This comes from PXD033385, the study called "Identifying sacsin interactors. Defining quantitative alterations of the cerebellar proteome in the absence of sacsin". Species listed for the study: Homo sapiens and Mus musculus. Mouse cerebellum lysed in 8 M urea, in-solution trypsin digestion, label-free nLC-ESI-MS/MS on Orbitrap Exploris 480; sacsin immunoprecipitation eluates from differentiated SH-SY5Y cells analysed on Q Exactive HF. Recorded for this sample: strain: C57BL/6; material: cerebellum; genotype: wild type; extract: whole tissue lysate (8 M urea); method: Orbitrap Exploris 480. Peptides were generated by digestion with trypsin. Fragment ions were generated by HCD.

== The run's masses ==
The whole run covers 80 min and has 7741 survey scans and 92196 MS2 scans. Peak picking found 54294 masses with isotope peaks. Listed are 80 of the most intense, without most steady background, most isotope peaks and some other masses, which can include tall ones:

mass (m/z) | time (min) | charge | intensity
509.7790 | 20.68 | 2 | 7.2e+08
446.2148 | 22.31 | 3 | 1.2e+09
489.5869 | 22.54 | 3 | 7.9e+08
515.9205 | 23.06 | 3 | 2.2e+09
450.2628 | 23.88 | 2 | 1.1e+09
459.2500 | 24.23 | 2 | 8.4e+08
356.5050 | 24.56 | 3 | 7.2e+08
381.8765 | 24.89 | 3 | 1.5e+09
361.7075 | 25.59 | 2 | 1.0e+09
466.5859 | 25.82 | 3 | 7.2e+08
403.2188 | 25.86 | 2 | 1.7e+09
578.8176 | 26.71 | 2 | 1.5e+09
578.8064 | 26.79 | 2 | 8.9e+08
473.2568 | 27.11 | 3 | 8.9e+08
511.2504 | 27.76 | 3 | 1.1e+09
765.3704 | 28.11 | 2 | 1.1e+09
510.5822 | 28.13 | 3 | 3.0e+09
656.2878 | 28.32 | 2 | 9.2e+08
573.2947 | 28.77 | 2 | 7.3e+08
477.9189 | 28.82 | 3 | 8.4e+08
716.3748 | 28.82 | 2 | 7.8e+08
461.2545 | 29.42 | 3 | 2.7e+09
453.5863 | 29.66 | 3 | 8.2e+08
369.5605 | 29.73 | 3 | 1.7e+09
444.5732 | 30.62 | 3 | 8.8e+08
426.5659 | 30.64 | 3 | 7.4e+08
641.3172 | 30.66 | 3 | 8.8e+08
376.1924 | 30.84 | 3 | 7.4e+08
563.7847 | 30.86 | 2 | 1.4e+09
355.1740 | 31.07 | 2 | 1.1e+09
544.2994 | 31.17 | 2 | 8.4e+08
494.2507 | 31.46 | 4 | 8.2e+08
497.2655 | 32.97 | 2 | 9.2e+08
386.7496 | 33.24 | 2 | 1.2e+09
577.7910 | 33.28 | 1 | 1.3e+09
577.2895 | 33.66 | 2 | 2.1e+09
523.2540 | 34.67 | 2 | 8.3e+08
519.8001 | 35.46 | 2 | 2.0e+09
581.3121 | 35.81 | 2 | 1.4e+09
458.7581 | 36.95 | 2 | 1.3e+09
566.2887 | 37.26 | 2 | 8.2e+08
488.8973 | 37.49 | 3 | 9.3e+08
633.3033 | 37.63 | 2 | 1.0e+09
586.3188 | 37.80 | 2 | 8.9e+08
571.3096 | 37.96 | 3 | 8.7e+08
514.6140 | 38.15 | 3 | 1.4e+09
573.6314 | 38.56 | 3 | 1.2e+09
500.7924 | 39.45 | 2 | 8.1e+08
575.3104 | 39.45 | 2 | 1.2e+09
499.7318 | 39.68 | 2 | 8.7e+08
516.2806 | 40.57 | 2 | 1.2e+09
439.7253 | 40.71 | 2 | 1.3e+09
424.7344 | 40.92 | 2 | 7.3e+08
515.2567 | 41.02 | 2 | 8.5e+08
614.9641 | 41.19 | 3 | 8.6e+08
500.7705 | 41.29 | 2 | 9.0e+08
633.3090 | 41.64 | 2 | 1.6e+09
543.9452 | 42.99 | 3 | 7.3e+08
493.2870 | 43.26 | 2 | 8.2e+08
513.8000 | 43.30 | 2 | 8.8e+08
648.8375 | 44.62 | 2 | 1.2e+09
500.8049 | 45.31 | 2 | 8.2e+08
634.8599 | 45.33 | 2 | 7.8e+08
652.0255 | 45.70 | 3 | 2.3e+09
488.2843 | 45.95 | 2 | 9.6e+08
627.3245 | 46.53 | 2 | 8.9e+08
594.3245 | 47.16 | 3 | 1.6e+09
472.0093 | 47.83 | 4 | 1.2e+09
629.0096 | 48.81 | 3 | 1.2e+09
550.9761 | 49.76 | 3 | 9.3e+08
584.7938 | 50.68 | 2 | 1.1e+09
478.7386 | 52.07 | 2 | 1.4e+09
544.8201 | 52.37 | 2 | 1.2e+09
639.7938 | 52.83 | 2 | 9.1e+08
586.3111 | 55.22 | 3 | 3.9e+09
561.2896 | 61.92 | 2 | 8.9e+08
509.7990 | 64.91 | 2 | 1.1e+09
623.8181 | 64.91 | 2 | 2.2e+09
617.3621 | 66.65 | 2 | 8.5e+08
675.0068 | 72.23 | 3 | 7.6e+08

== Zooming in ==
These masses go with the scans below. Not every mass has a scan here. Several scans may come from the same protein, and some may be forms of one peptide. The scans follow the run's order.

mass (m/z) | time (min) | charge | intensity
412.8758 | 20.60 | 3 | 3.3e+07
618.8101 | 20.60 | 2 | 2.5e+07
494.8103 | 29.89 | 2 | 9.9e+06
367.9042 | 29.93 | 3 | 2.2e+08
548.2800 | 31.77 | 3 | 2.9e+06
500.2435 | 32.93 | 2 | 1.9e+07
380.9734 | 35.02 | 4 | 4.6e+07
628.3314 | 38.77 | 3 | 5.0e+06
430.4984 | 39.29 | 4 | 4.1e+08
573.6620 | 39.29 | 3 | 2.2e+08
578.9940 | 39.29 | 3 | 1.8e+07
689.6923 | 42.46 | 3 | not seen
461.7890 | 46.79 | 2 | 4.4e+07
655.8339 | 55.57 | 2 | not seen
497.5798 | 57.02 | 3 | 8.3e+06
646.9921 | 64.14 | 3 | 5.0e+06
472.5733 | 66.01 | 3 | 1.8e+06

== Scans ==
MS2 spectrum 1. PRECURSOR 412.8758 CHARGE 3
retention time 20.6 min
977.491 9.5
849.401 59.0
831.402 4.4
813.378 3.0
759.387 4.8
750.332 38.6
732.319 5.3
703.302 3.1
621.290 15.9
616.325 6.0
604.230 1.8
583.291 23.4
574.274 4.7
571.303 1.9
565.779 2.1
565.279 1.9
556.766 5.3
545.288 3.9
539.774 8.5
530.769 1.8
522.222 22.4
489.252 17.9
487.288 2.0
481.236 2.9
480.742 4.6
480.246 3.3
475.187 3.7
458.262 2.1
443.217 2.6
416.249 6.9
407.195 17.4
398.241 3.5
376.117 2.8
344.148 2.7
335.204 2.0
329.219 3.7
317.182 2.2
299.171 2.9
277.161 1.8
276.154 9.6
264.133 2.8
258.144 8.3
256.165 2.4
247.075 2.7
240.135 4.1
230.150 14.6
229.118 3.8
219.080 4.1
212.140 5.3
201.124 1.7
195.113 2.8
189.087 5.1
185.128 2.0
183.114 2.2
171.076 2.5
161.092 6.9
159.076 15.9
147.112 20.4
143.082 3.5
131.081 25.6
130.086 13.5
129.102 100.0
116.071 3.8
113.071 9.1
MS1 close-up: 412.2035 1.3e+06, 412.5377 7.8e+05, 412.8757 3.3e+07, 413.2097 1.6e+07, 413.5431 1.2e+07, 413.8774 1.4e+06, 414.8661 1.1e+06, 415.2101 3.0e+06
Peptide call: ASTKVEVDMEK, near certain, 99%
Peak labels:
y1-H2O	129.102
y7	849.401
y6	750.332
a2	131.081
y10^2	583.291
y4	522.222
y1	147.112
y8^2	489.252
y3	407.195
y5	621.290
b2	159.076
internal-TK	230.150
y1-NH3	130.086
y2	276.154
y8	977.491
y9^2	539.774
y2-H2O	258.144
internal-STKV	416.249
internal-ST-CO	161.092
b6	616.325
y6-H2O	732.319
internal-TK-H2O	212.140
internal-ST	189.087
y8-NH3^2	480.742
internal-DM-CO	219.080
internal-VE	229.118
internal-TKV	329.219
internal-EVDM	475.187
y8-H2O^2	480.246
b9^2	481.236
internal-STK-H2O	299.171
internal-DME	376.117
internal-DM	247.075
internal-ST-H2O	171.076
internal-STK	317.182
internal-TKVE	458.262
b5	487.288
y9-H2O^2	530.769
internal-VE-CO	201.124

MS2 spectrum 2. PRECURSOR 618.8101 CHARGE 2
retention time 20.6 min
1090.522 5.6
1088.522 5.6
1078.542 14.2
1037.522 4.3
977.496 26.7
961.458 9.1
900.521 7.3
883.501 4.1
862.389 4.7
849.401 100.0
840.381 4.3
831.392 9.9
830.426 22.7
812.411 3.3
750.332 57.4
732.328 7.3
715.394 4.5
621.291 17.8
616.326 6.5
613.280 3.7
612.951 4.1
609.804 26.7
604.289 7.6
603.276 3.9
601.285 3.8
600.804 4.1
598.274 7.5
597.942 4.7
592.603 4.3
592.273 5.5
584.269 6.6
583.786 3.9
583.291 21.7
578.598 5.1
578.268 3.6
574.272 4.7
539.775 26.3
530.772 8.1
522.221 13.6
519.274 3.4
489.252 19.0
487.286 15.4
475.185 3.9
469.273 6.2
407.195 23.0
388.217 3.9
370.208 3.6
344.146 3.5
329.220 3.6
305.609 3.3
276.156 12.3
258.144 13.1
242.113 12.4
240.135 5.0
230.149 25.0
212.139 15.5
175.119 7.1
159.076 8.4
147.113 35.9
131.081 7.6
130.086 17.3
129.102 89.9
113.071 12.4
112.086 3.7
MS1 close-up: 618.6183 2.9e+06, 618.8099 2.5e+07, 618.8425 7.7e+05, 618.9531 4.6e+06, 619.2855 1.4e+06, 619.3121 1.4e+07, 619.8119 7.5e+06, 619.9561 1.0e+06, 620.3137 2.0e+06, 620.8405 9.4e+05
Same neutral mass as scan 1, in a different charge state and at about the same time. The peaks in common include scan 1's y4, y5, y6, y7, y8, y8^2, y9^2 and y10^2.
Peptide call: ASTKVEVDMEK, near certain, 99%
Peak labels:
y7	849.401
y1-H2O	129.102
y6	750.332
y1	147.113
precursor-H2O^2	609.804
y8	977.496
y9^2	539.775
internal-TK	230.149
y3	407.195
b8	830.426
y10^2	583.291
y8^2	489.252
y5	621.291
y1-NH3	130.086
internal-TK-H2O	212.139
b5	487.286
y9	1078.542
y4	522.221
y2-H2O	258.144
b3-H2O	242.113
y2	276.156
y7-H2O	831.392
b9	961.458
b2	159.076
y9-H2O^2	530.772
a2	131.081
y6-H2O	732.328
b6	616.326
b5-H2O	469.273
b7	715.394
internal-EVDM	475.185
y5-H2O	603.276
b4	388.217
b4-H2O	370.208
internal-TKV	329.220
internal-EVD	344.146
b8-H2O	812.411

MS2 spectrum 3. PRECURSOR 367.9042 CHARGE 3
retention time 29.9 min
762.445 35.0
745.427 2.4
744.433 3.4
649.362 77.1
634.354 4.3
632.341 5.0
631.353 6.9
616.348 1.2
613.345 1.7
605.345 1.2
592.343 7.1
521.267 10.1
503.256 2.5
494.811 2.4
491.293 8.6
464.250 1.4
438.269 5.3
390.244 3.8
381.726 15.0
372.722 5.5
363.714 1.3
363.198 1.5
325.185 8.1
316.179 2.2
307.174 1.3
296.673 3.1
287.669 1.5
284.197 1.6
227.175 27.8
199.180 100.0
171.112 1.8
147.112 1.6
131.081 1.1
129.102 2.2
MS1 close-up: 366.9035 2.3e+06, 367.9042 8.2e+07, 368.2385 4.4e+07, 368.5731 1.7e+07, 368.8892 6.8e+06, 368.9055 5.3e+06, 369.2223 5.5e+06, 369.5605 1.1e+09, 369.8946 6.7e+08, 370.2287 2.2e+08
Peptide call: LLIIGTTSRK, near certain, 99%
Peak labels:
a2	199.180
y6	649.362
y7	762.445
b2	227.175
y7^2	381.726
y4	491.293
y6^2	325.185
y5	592.343
y6-H2O	631.353
y7-H2O^2	372.722
y8^2	438.269
y6-NH3	632.341
y3	390.244
y7-H2O	744.433
y5^2	296.673
y9^2	494.811
y1-H2O	129.102
y6-H2O^2	316.179
internal-IG	171.112
y1	147.112
internal-IIG	284.197
y5-H2O^2	287.669

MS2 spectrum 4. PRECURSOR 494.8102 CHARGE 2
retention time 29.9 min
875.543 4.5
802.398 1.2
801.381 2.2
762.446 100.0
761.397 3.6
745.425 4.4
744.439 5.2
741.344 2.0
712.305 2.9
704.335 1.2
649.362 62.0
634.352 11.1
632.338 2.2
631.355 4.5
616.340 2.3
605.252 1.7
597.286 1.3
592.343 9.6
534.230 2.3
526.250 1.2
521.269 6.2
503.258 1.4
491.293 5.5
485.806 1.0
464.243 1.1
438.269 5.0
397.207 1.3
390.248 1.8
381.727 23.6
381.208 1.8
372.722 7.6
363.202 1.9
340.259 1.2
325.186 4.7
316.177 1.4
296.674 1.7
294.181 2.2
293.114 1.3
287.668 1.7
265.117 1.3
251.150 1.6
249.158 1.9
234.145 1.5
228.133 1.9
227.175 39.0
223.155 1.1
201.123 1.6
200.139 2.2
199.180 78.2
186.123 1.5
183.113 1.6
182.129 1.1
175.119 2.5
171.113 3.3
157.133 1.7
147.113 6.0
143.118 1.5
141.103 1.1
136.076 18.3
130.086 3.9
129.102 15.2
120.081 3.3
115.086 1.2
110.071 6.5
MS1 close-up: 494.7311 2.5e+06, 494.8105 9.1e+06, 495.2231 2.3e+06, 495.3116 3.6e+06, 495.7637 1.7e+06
Relative to scan 3, this peptide measures about 113.08 Da lighter. The peaks in common include that scan's y4, y5, y5^2, y6, y6^2, y7, y7^2 and y8^2.
Peptide call: LIIGTTSRK, near certain, 99%
Peak labels:
y7	762.446
a2	199.180
y6	649.362
b2	227.175
y7^2	381.727
y1-H2O	129.102
y5	592.343
y7-H2O^2	372.722
y1	147.113
y4	491.293
y7-H2O	744.439
y8^2	438.269
y6^2	325.186
y6-H2O	631.355
y7-NH3	745.425
y1-NH3	130.086
internal-IG	171.113
y6-NH3	632.338
y3	390.248
y5^2	296.674
y5-H2O^2	287.668
internal-IG-CO	143.118
y6-H2O^2	316.177
b3	340.259
precursor-H2O^2	485.806

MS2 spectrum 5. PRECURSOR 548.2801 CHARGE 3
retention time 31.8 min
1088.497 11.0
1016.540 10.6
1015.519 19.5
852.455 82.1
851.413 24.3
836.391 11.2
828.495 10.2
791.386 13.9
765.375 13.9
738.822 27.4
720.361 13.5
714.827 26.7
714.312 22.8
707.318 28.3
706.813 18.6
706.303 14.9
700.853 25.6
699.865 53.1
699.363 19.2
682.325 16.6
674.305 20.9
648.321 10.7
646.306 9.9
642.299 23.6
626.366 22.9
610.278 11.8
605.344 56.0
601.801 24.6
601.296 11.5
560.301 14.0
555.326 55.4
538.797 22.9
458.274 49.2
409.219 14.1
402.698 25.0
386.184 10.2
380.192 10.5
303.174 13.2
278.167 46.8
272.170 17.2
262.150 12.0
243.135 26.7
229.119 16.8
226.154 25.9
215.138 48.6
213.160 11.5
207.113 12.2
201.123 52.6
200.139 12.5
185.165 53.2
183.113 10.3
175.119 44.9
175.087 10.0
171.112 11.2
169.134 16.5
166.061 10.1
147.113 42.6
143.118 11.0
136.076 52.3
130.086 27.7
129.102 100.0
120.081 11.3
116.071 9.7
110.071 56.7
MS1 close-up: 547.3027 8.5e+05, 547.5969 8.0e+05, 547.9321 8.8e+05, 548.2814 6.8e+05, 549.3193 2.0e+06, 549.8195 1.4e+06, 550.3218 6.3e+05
Peptide call: IECGPKYPEAPPSVR, near certain, 99%
Peak labels:
y8	852.455
y5	555.326
imm(Y)	136.076
y4	458.274
a2	215.138
y5^2	278.167
y1	175.119
b2	243.135
y13^2	700.853
y6	626.366
y9	1015.519
y14^2	765.375
b7	791.386
b10	1088.497
internal-CGPK	386.184

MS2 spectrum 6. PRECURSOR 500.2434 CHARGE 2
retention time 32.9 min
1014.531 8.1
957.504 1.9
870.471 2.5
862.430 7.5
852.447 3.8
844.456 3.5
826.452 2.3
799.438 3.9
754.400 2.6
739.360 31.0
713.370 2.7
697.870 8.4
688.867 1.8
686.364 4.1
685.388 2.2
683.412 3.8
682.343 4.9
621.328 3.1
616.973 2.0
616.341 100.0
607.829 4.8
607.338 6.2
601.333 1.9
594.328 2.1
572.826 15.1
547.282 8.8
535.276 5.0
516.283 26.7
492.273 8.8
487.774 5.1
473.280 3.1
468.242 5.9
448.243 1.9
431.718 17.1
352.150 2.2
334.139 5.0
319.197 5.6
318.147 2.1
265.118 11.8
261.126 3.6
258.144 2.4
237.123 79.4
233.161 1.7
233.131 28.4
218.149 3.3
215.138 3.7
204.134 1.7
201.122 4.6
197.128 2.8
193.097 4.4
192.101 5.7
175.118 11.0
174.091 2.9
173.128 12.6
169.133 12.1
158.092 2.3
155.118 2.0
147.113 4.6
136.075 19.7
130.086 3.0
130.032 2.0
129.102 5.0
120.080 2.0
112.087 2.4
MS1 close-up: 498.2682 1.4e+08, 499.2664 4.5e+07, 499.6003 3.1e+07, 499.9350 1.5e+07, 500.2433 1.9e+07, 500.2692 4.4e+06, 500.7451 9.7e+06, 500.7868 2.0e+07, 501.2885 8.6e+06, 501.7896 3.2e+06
Peptide call: M(ox)IGFSETAK, near certain, 99%
Peak labels:
y7	739.360
a2	233.131
precursor-CH4SO^2	468.242
y3	319.197
y1-H2O	129.102
y5	535.276
y6	682.343
y1	147.113
y2-NH3	201.122
y8	852.447
b2	261.126
y2	218.149
y1-NH3	130.086
b2-CH4SO	197.128
b3	318.147
imm(F)	120.080
y4	448.243

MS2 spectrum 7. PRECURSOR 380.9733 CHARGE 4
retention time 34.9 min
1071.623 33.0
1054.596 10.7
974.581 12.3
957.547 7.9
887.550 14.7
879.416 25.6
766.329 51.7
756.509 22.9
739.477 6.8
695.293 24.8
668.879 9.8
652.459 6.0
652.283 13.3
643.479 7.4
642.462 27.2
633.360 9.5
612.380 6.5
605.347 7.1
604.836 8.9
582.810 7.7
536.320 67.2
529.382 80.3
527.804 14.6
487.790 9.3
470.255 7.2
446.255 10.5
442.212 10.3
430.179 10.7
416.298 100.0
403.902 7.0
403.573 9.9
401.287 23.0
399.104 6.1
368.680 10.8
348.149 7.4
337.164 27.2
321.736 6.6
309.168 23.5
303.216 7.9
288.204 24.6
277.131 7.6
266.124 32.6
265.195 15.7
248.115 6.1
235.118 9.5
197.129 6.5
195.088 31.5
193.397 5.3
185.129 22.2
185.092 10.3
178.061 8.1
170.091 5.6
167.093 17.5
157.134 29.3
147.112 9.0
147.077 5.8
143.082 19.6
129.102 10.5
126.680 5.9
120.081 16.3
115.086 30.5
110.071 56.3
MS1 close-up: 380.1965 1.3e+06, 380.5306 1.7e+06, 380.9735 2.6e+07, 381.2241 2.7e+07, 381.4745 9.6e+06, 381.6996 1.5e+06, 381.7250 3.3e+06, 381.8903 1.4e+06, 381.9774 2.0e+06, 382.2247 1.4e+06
Peptide call: IAAGHPSMNLLLRK, near certain, 99%
Peak labels:
y3	416.298
y4	529.382
y9^2	536.320
imm(H)	110.071
y9	1071.623
internal-AGH	266.124
internal-GH	195.088
internal-AA-CO	115.086
a2	157.134
y5	642.462
internal-AAGH	337.164
b9	879.416
y6	756.509
b2	185.129
internal-AA	143.082
internal-GH-CO	167.093
y4^2	265.195
y7	887.550
y9-NH3^2	527.804
y8	974.581
internal-PSMN	430.179
y9-NH3	1054.596
y12^3	446.255
y1-H2O	129.102
internal-PS	185.092
y10^3	403.573
y12^2	668.879
internal-HP	235.118
y11^2	633.360
y8^2	487.790
y1	147.112
y2	303.216
y8-NH3	957.547
y6-NH3	739.477
y5^2	321.736

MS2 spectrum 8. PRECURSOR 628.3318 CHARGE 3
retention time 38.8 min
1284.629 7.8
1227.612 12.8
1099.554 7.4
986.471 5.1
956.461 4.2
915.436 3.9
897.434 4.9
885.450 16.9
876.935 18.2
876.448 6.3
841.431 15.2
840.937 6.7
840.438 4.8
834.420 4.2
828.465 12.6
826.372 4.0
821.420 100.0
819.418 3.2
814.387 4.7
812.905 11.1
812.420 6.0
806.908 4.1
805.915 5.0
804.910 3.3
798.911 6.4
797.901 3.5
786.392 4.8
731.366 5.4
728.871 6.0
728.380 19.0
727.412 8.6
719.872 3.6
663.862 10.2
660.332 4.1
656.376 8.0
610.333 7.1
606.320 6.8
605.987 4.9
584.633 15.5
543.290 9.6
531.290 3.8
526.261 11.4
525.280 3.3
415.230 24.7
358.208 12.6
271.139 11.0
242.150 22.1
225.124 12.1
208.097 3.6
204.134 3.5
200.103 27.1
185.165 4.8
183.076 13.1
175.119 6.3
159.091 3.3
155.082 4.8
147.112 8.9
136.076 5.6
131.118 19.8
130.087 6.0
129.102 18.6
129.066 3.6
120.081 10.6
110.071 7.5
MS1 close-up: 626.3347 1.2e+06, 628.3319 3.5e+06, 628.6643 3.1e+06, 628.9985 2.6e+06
Peptide call: IQWEERNVTAIQGPGGK, near certain, 99%
Peak labels:
y15^2	821.420
y5	415.230
b2	242.150
y14^2	728.380
y1-H2O	129.102
y16-NH3^2	876.935
y16^2	885.450
b10	1227.612
y4	358.208
y9	828.465
b2-NH3	225.124
y6-NH3	526.261
y15-NH3^2	812.905
y13^2	663.862
y6	543.290
y1	147.112
y8	727.412
y7	656.376
b15^2 iso1	840.937
y16-H2O^2	876.448
y15-H2O^2	812.420
y1-NH3	130.087
internal-GP	155.082
b15^2	840.438
b7	956.461
y14-NH3^2	719.872
y2	204.134
imm(W)	159.091

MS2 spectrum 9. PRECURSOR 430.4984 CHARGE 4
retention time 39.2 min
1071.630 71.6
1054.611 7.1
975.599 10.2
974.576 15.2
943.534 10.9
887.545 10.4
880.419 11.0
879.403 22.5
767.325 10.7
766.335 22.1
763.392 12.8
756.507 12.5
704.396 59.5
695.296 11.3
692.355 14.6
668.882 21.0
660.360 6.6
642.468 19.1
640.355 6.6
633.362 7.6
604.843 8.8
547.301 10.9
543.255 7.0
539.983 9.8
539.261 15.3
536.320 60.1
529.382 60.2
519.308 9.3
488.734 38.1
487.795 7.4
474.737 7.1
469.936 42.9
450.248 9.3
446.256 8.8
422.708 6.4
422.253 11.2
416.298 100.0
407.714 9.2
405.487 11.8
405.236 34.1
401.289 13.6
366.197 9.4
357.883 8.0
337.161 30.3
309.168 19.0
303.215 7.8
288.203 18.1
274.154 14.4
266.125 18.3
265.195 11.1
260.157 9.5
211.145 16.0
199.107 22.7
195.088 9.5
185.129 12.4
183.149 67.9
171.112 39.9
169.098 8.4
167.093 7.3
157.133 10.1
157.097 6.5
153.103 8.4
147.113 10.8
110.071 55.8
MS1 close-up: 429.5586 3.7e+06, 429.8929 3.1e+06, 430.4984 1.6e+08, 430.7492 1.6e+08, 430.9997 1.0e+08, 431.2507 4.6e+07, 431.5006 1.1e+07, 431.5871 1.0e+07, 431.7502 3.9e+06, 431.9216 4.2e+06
Relative to scan 7, the neutral mass is about 198.10 Da heavier. Shared peaks include that scan's y7, y8, y8^2, y9, y9^2, y11^2, y12^2 and y12^3.
Peptide call: TPIAAGHPSMNLLLRK, near certain, 99%
Peak labels:
y3	416.298
y9	1071.630
internal-PI-CO	183.149
y4	529.382
y9^2	536.320
y13^2	704.396
imm(H)	110.071
y13^3	469.936
a2	171.112
y15^4	405.236
internal-AAGH	337.161
b2	199.107
y12^2	668.882
y5	642.468
internal-AGH	266.125
internal-PI	211.145
b11^2	539.261
y8	974.576
y6	756.507
internal-IA	185.129
y15^4 iso1	405.487
y4^2	265.195
internal-PIAAGH	547.301
y1	147.113
y7	887.545
internal-IA-CO	157.133
y15^3	539.983
internal-GH	195.088
b9-H2O^2	407.714
y10^2	604.843
y12^3	446.256
y9^3	357.883
y2	303.215
y11^2	633.362
y8^2	487.795
internal-GH-CO	167.093
y9-NH3	1054.611
y12-NH3^2	660.360

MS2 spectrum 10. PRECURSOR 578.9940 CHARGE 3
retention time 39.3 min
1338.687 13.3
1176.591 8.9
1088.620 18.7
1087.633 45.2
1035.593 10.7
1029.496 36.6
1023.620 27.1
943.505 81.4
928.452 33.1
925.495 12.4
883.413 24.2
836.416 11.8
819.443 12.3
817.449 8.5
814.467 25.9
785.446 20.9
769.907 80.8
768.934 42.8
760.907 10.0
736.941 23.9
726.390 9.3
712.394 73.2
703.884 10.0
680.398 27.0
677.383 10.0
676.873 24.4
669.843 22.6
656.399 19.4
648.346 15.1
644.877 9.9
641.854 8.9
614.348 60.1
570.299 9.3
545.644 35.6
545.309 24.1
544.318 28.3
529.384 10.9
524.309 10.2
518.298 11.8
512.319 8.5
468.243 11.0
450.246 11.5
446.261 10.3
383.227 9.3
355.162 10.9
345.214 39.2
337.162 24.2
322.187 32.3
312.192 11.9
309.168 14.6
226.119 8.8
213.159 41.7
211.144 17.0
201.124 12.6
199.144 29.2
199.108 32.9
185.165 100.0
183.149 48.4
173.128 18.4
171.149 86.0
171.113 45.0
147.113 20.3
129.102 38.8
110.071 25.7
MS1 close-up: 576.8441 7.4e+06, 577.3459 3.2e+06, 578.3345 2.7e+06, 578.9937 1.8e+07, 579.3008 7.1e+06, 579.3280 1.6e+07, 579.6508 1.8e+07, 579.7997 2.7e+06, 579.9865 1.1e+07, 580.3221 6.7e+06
Compared with scan 9, this peptide measures about 16.00 Da heavier. Recurring here: that scan's b2, y1 and y4. Moved by the same mass, divided by the ion's charge: that scan's y9 to 1087.633, y9^2 to 544.318, y12^2 to 676.873, y13^2 to 712.394, y15^3 to 545.309.
Peptide call: TPIAAGHPSM(ox)NLLLRK, very likely, 90%
Peak labels:
y13^2	712.394
y9	1087.633
a2	171.113
y14^2	768.934
y1-H2O	129.102
y15^3 iso1	545.644
b2	199.108
y9^2	544.318
y13-CH4SO^2	680.398
imm(H)	110.071
y12^2	676.873
internal-AAGH	337.162
y15^3	545.309
y14-CH4SO^2	736.941
y1	147.113
b7	648.346
b3	312.192
y4	529.384
y13-NH3^2	703.884
y12-CH4SO^2	644.877
b4	383.227
y15^2	817.449
y9-CH4SO^2	512.319

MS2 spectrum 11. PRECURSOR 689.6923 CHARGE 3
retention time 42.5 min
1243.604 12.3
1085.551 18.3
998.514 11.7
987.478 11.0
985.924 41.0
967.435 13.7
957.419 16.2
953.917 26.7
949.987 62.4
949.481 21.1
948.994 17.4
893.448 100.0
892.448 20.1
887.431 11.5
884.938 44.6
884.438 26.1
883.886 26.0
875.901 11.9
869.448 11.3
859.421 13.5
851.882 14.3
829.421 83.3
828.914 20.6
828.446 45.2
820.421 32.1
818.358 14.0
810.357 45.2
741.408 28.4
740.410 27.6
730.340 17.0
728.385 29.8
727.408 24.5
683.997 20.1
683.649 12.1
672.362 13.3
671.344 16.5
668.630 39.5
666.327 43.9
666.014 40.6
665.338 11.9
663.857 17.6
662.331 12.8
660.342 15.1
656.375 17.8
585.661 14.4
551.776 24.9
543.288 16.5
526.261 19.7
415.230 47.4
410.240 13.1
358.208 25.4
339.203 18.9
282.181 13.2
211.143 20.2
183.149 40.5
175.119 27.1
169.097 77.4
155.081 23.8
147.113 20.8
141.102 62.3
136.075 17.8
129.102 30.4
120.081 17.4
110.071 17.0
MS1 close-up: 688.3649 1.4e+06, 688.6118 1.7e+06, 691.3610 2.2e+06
Relative to scan 8, the neutral mass is about 184.08 Da heavier. Shared peaks include that scan's y1, y4, y5, y6, y7, y8, y13^2 and y14^2.
Peptide call: APIQW(ox)EERNVTAIQGPGGK, very likely, 90%
Peak labels:
y16^2	893.448
y15^2	829.421
b2	169.097
y17^2	949.987
a2	141.102
y5	415.230
y16-NH3^2	884.938
y18^3	666.014
internal-PI-CO	183.149
y1-H2O	129.102
y14^2	728.385
y16-H2O^2	884.438
y4	358.208
y8	727.408
internal-GP	155.081
y1	147.113
internal-PI	211.143
y6-NH3	526.261
internal-PIQ	339.203
y7	656.375
y13^2	663.857
y6	543.288
b3	282.181
b4	410.240
y18^2	998.514

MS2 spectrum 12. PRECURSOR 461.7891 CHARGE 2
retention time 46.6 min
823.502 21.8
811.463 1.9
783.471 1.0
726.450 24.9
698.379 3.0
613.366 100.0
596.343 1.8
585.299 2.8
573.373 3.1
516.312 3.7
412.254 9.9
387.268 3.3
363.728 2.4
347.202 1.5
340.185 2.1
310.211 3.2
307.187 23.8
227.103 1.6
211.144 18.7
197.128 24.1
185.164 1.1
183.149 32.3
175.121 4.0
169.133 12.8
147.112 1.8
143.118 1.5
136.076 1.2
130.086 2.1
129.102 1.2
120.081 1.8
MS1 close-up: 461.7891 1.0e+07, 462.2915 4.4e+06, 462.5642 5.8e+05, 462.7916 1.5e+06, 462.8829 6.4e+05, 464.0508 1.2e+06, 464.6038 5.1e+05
Peptide call: VPLPELVR, near certain, 99%
Peak labels:
y5	613.366
internal-PL-CO	183.149
y6	726.450
b2	197.128
y5^2	307.187
y7	823.502
internal-PL	211.144
a2	169.133
y7^2	412.254
y1	175.121
y4	516.312
y3	387.268
b3	310.211
y6^2	363.728
internal-LPE	340.185
y5-NH3	596.343
internal-PE	227.103

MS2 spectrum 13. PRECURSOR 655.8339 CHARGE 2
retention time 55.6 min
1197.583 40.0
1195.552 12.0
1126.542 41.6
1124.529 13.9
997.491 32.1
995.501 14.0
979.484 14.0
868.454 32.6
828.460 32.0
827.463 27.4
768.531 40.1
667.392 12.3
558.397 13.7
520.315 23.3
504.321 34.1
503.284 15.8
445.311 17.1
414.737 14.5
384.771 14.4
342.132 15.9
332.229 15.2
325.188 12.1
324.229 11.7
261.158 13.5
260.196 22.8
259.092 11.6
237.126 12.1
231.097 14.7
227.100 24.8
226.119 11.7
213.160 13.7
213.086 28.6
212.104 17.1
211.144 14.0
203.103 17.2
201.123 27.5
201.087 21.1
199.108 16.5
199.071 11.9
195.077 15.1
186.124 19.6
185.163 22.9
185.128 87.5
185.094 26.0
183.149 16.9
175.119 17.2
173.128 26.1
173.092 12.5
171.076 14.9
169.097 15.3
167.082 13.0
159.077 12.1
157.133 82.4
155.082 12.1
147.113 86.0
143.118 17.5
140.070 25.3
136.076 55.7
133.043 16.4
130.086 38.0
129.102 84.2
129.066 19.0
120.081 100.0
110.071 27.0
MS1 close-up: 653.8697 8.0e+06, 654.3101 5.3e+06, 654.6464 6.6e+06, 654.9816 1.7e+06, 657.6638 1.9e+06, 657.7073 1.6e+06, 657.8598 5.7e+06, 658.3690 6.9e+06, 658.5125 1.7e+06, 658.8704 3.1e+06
Peptide call: IAEESNFP(ox)FIK, likely, 70%
Peak labels:
imm(F)	120.081
b2	185.128
y1	147.113
y1-H2O	129.102
a2	157.133
y9	1126.542
y10	1197.583
y1-NH3	130.086
y7	868.454
y8	997.491
y4	520.315
y2	260.196
y4-NH3	503.284
y8-H2O	979.484

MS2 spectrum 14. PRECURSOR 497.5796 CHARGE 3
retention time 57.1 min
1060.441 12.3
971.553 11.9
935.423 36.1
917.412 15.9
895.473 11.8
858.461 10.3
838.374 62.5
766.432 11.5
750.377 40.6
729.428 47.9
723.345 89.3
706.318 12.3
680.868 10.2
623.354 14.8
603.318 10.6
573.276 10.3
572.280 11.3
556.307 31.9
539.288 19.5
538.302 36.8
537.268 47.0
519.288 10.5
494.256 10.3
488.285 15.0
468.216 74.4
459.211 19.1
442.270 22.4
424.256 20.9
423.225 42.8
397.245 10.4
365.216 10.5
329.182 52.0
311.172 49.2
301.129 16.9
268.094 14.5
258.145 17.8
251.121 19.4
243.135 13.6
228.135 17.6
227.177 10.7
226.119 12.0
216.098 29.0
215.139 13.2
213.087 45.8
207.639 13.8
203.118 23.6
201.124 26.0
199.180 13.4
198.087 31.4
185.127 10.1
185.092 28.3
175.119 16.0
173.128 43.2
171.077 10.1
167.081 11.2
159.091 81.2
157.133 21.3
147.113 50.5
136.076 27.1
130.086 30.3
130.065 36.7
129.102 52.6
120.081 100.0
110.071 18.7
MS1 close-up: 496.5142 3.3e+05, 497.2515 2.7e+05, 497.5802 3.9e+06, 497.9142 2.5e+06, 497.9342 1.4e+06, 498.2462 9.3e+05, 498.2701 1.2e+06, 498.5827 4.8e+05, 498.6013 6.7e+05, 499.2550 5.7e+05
Peptide call: QSIINPDWNFEK, near certain, 99%
Peak labels:
imm(F)	120.081
y5	723.345
imm(W)	159.091
y7^2	468.216
y6	838.374
y1-H2O	129.102
b3	329.182
y1	147.113
b3-H2O	311.172
y4	537.268
internal-PD	213.087
internal-SI-CO	173.128
y3	423.225
b7-H2O	750.377
b5-H2O	538.302
y7	935.423
b5	556.307
b2-H2O	198.087
y1-NH3	130.086
b2	216.098
internal-PD-CO	185.092
internal-SI	201.124
b4	442.270
b4-H2O	424.256
b5-NH3	539.288
y7-H2O^2	459.211
y2-H2O	258.145
internal-IN	228.135
internal-WN	301.129
y7-H2O	917.412
internal-II-CO	199.180
y5-NH3	706.318
internal-II	227.177
Probably co-isolated: FMELLEPLSERK, charge 3, m/z 497.93; its peaks: y4 519.288, y6 729.428, y7 858.461, y8 971.553

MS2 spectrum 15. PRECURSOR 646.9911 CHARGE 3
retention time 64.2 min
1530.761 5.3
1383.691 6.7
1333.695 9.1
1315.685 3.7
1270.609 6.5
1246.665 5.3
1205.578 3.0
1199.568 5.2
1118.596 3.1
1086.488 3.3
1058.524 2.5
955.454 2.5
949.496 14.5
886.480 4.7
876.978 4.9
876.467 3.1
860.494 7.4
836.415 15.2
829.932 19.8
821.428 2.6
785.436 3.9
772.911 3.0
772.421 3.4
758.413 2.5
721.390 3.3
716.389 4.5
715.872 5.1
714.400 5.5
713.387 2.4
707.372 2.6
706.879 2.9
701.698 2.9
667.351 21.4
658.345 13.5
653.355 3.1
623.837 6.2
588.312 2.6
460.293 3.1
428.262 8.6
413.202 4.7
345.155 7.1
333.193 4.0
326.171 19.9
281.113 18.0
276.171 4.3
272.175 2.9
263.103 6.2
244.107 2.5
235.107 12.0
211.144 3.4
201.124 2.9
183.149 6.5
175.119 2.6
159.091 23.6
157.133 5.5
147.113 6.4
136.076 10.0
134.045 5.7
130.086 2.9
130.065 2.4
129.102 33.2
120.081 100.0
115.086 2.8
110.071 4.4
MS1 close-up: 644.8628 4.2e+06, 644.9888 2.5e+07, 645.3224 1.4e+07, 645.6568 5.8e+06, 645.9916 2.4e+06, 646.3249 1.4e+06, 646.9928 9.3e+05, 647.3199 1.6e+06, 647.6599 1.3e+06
Peptide call: KFLALMREEGASPLDFD, near certain, 99%
Peak labels:
imm(F)	120.081
b12^2	667.351
internal-PLD	326.171
b15^2	829.932
y2	281.113
b12-H2O^2	658.345
b12	1333.695
internal-PL-CO	183.149
b11^2	623.837
y2-H2O	263.103
y1	134.045
b11	1246.665
b13^2	715.872
internal-SPLD	413.202
b2	276.171
b12-H2O	1315.685
internal-PL	211.144
b14^2	772.421
b9	1118.596
b4	460.293
b13-H2O^2	706.879
b15-NH3^2	821.428
b10^2	588.312

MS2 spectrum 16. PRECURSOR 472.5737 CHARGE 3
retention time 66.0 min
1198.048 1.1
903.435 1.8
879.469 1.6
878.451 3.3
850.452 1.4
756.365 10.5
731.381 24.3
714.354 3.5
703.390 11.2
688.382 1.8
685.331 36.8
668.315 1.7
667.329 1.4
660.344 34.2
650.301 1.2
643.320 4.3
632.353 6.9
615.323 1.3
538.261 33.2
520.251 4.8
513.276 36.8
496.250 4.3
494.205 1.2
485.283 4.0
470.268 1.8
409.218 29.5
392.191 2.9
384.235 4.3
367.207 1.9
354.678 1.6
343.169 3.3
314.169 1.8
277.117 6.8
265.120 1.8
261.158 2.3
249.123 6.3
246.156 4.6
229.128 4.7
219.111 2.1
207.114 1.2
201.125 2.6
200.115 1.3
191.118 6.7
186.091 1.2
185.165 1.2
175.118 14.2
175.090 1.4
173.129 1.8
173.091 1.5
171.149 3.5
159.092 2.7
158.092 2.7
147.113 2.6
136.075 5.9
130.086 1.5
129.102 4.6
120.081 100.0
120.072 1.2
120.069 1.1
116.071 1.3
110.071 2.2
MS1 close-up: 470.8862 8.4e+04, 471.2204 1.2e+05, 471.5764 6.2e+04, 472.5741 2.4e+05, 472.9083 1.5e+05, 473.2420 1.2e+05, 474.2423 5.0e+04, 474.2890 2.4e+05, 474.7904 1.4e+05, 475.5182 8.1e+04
Peptide call: (carb)-RIAEFAFEYAR, very likely, 90%
Peak labels:
imm(F)	120.081
b4	513.276
y5	685.331
b5	660.344
y4	538.261
y3	409.218
b6	731.381
y1	175.118
a6	703.390
y6	756.365
a5	632.353
internal-EF	277.117
internal-FA-CO	191.118
internal-EF-CO	249.123
imm(Y)	136.075
y4-H2O	520.251
y2-NH3	229.128
y2	246.156
b4-NH3	496.250
b3	384.235
b5-NH3	643.320
a4	485.283
b6-NH3	714.354
b7	878.451
y5^2	343.169
y3-NH3	392.191
y1-NH3	158.092
internal-FA	219.111
b3-NH3	367.207
y7	903.435
internal-IAE	314.169
a7	850.452
b1	200.115

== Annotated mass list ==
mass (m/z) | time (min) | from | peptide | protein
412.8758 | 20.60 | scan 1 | ASTKVEVDMEK | Nsf
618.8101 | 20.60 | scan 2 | ASTKVEVDMEK | Nsf
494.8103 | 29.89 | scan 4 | LIIGTTSRK | Nsf
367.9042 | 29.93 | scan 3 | LLIIGTTSRK | Nsf
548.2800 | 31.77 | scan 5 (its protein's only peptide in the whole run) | IECGPKYPEAPPSVR | Ube2v1 (rests on one peptide)
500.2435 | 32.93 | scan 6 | M(ox)IGFSETAK | Nsf
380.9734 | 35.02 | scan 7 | IAAGHPSMNLLLRK | Idh3a
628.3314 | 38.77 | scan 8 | IQWEERNVTAIQGPGGK | Idh3a
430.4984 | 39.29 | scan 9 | TPIAAGHPSMNLLLRK | Idh3a
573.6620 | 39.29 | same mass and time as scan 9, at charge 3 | TPIAAGHPSMNLLLRK | Idh3a
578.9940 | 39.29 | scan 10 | TPIAAGHPSM(ox)NLLLRK | Idh3a
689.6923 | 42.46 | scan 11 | APIQW(ox)EERNVTAIQGPGGK | Idh3a
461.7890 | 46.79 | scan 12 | VPLPELVR | Usp5
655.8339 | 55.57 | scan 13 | IAEESNFP(ox)FIK (uncertain) | Nsf, if the peptide is right
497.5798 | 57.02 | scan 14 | QSIINPDWNFEK | Nsf
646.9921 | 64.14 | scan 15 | KFLALMREEGASPLDFD | Nsf
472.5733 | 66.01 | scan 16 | (carb)-RIAEFAFEYAR | Idh3a

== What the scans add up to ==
- Scans 1, 2, 3, 4, 6, 14 and 15: 6 peptides of Vesicle-fusing ATPase (Nsf, P46460). These scans cover residues 206-217, 459-469, 573-581, 640-649 and 728-744 of its 744 residues. Scan 13 may belong here too.
- Scans 7, 8, 9, 10, 11 and 16: 5 peptides of Isocitrate dehydrogenase [NAD] subunit alpha, mitochondrial (Idh3a, Q9D6R2). These scans cover residues 59-77, 101-116 and 178-188 of its 366 residues.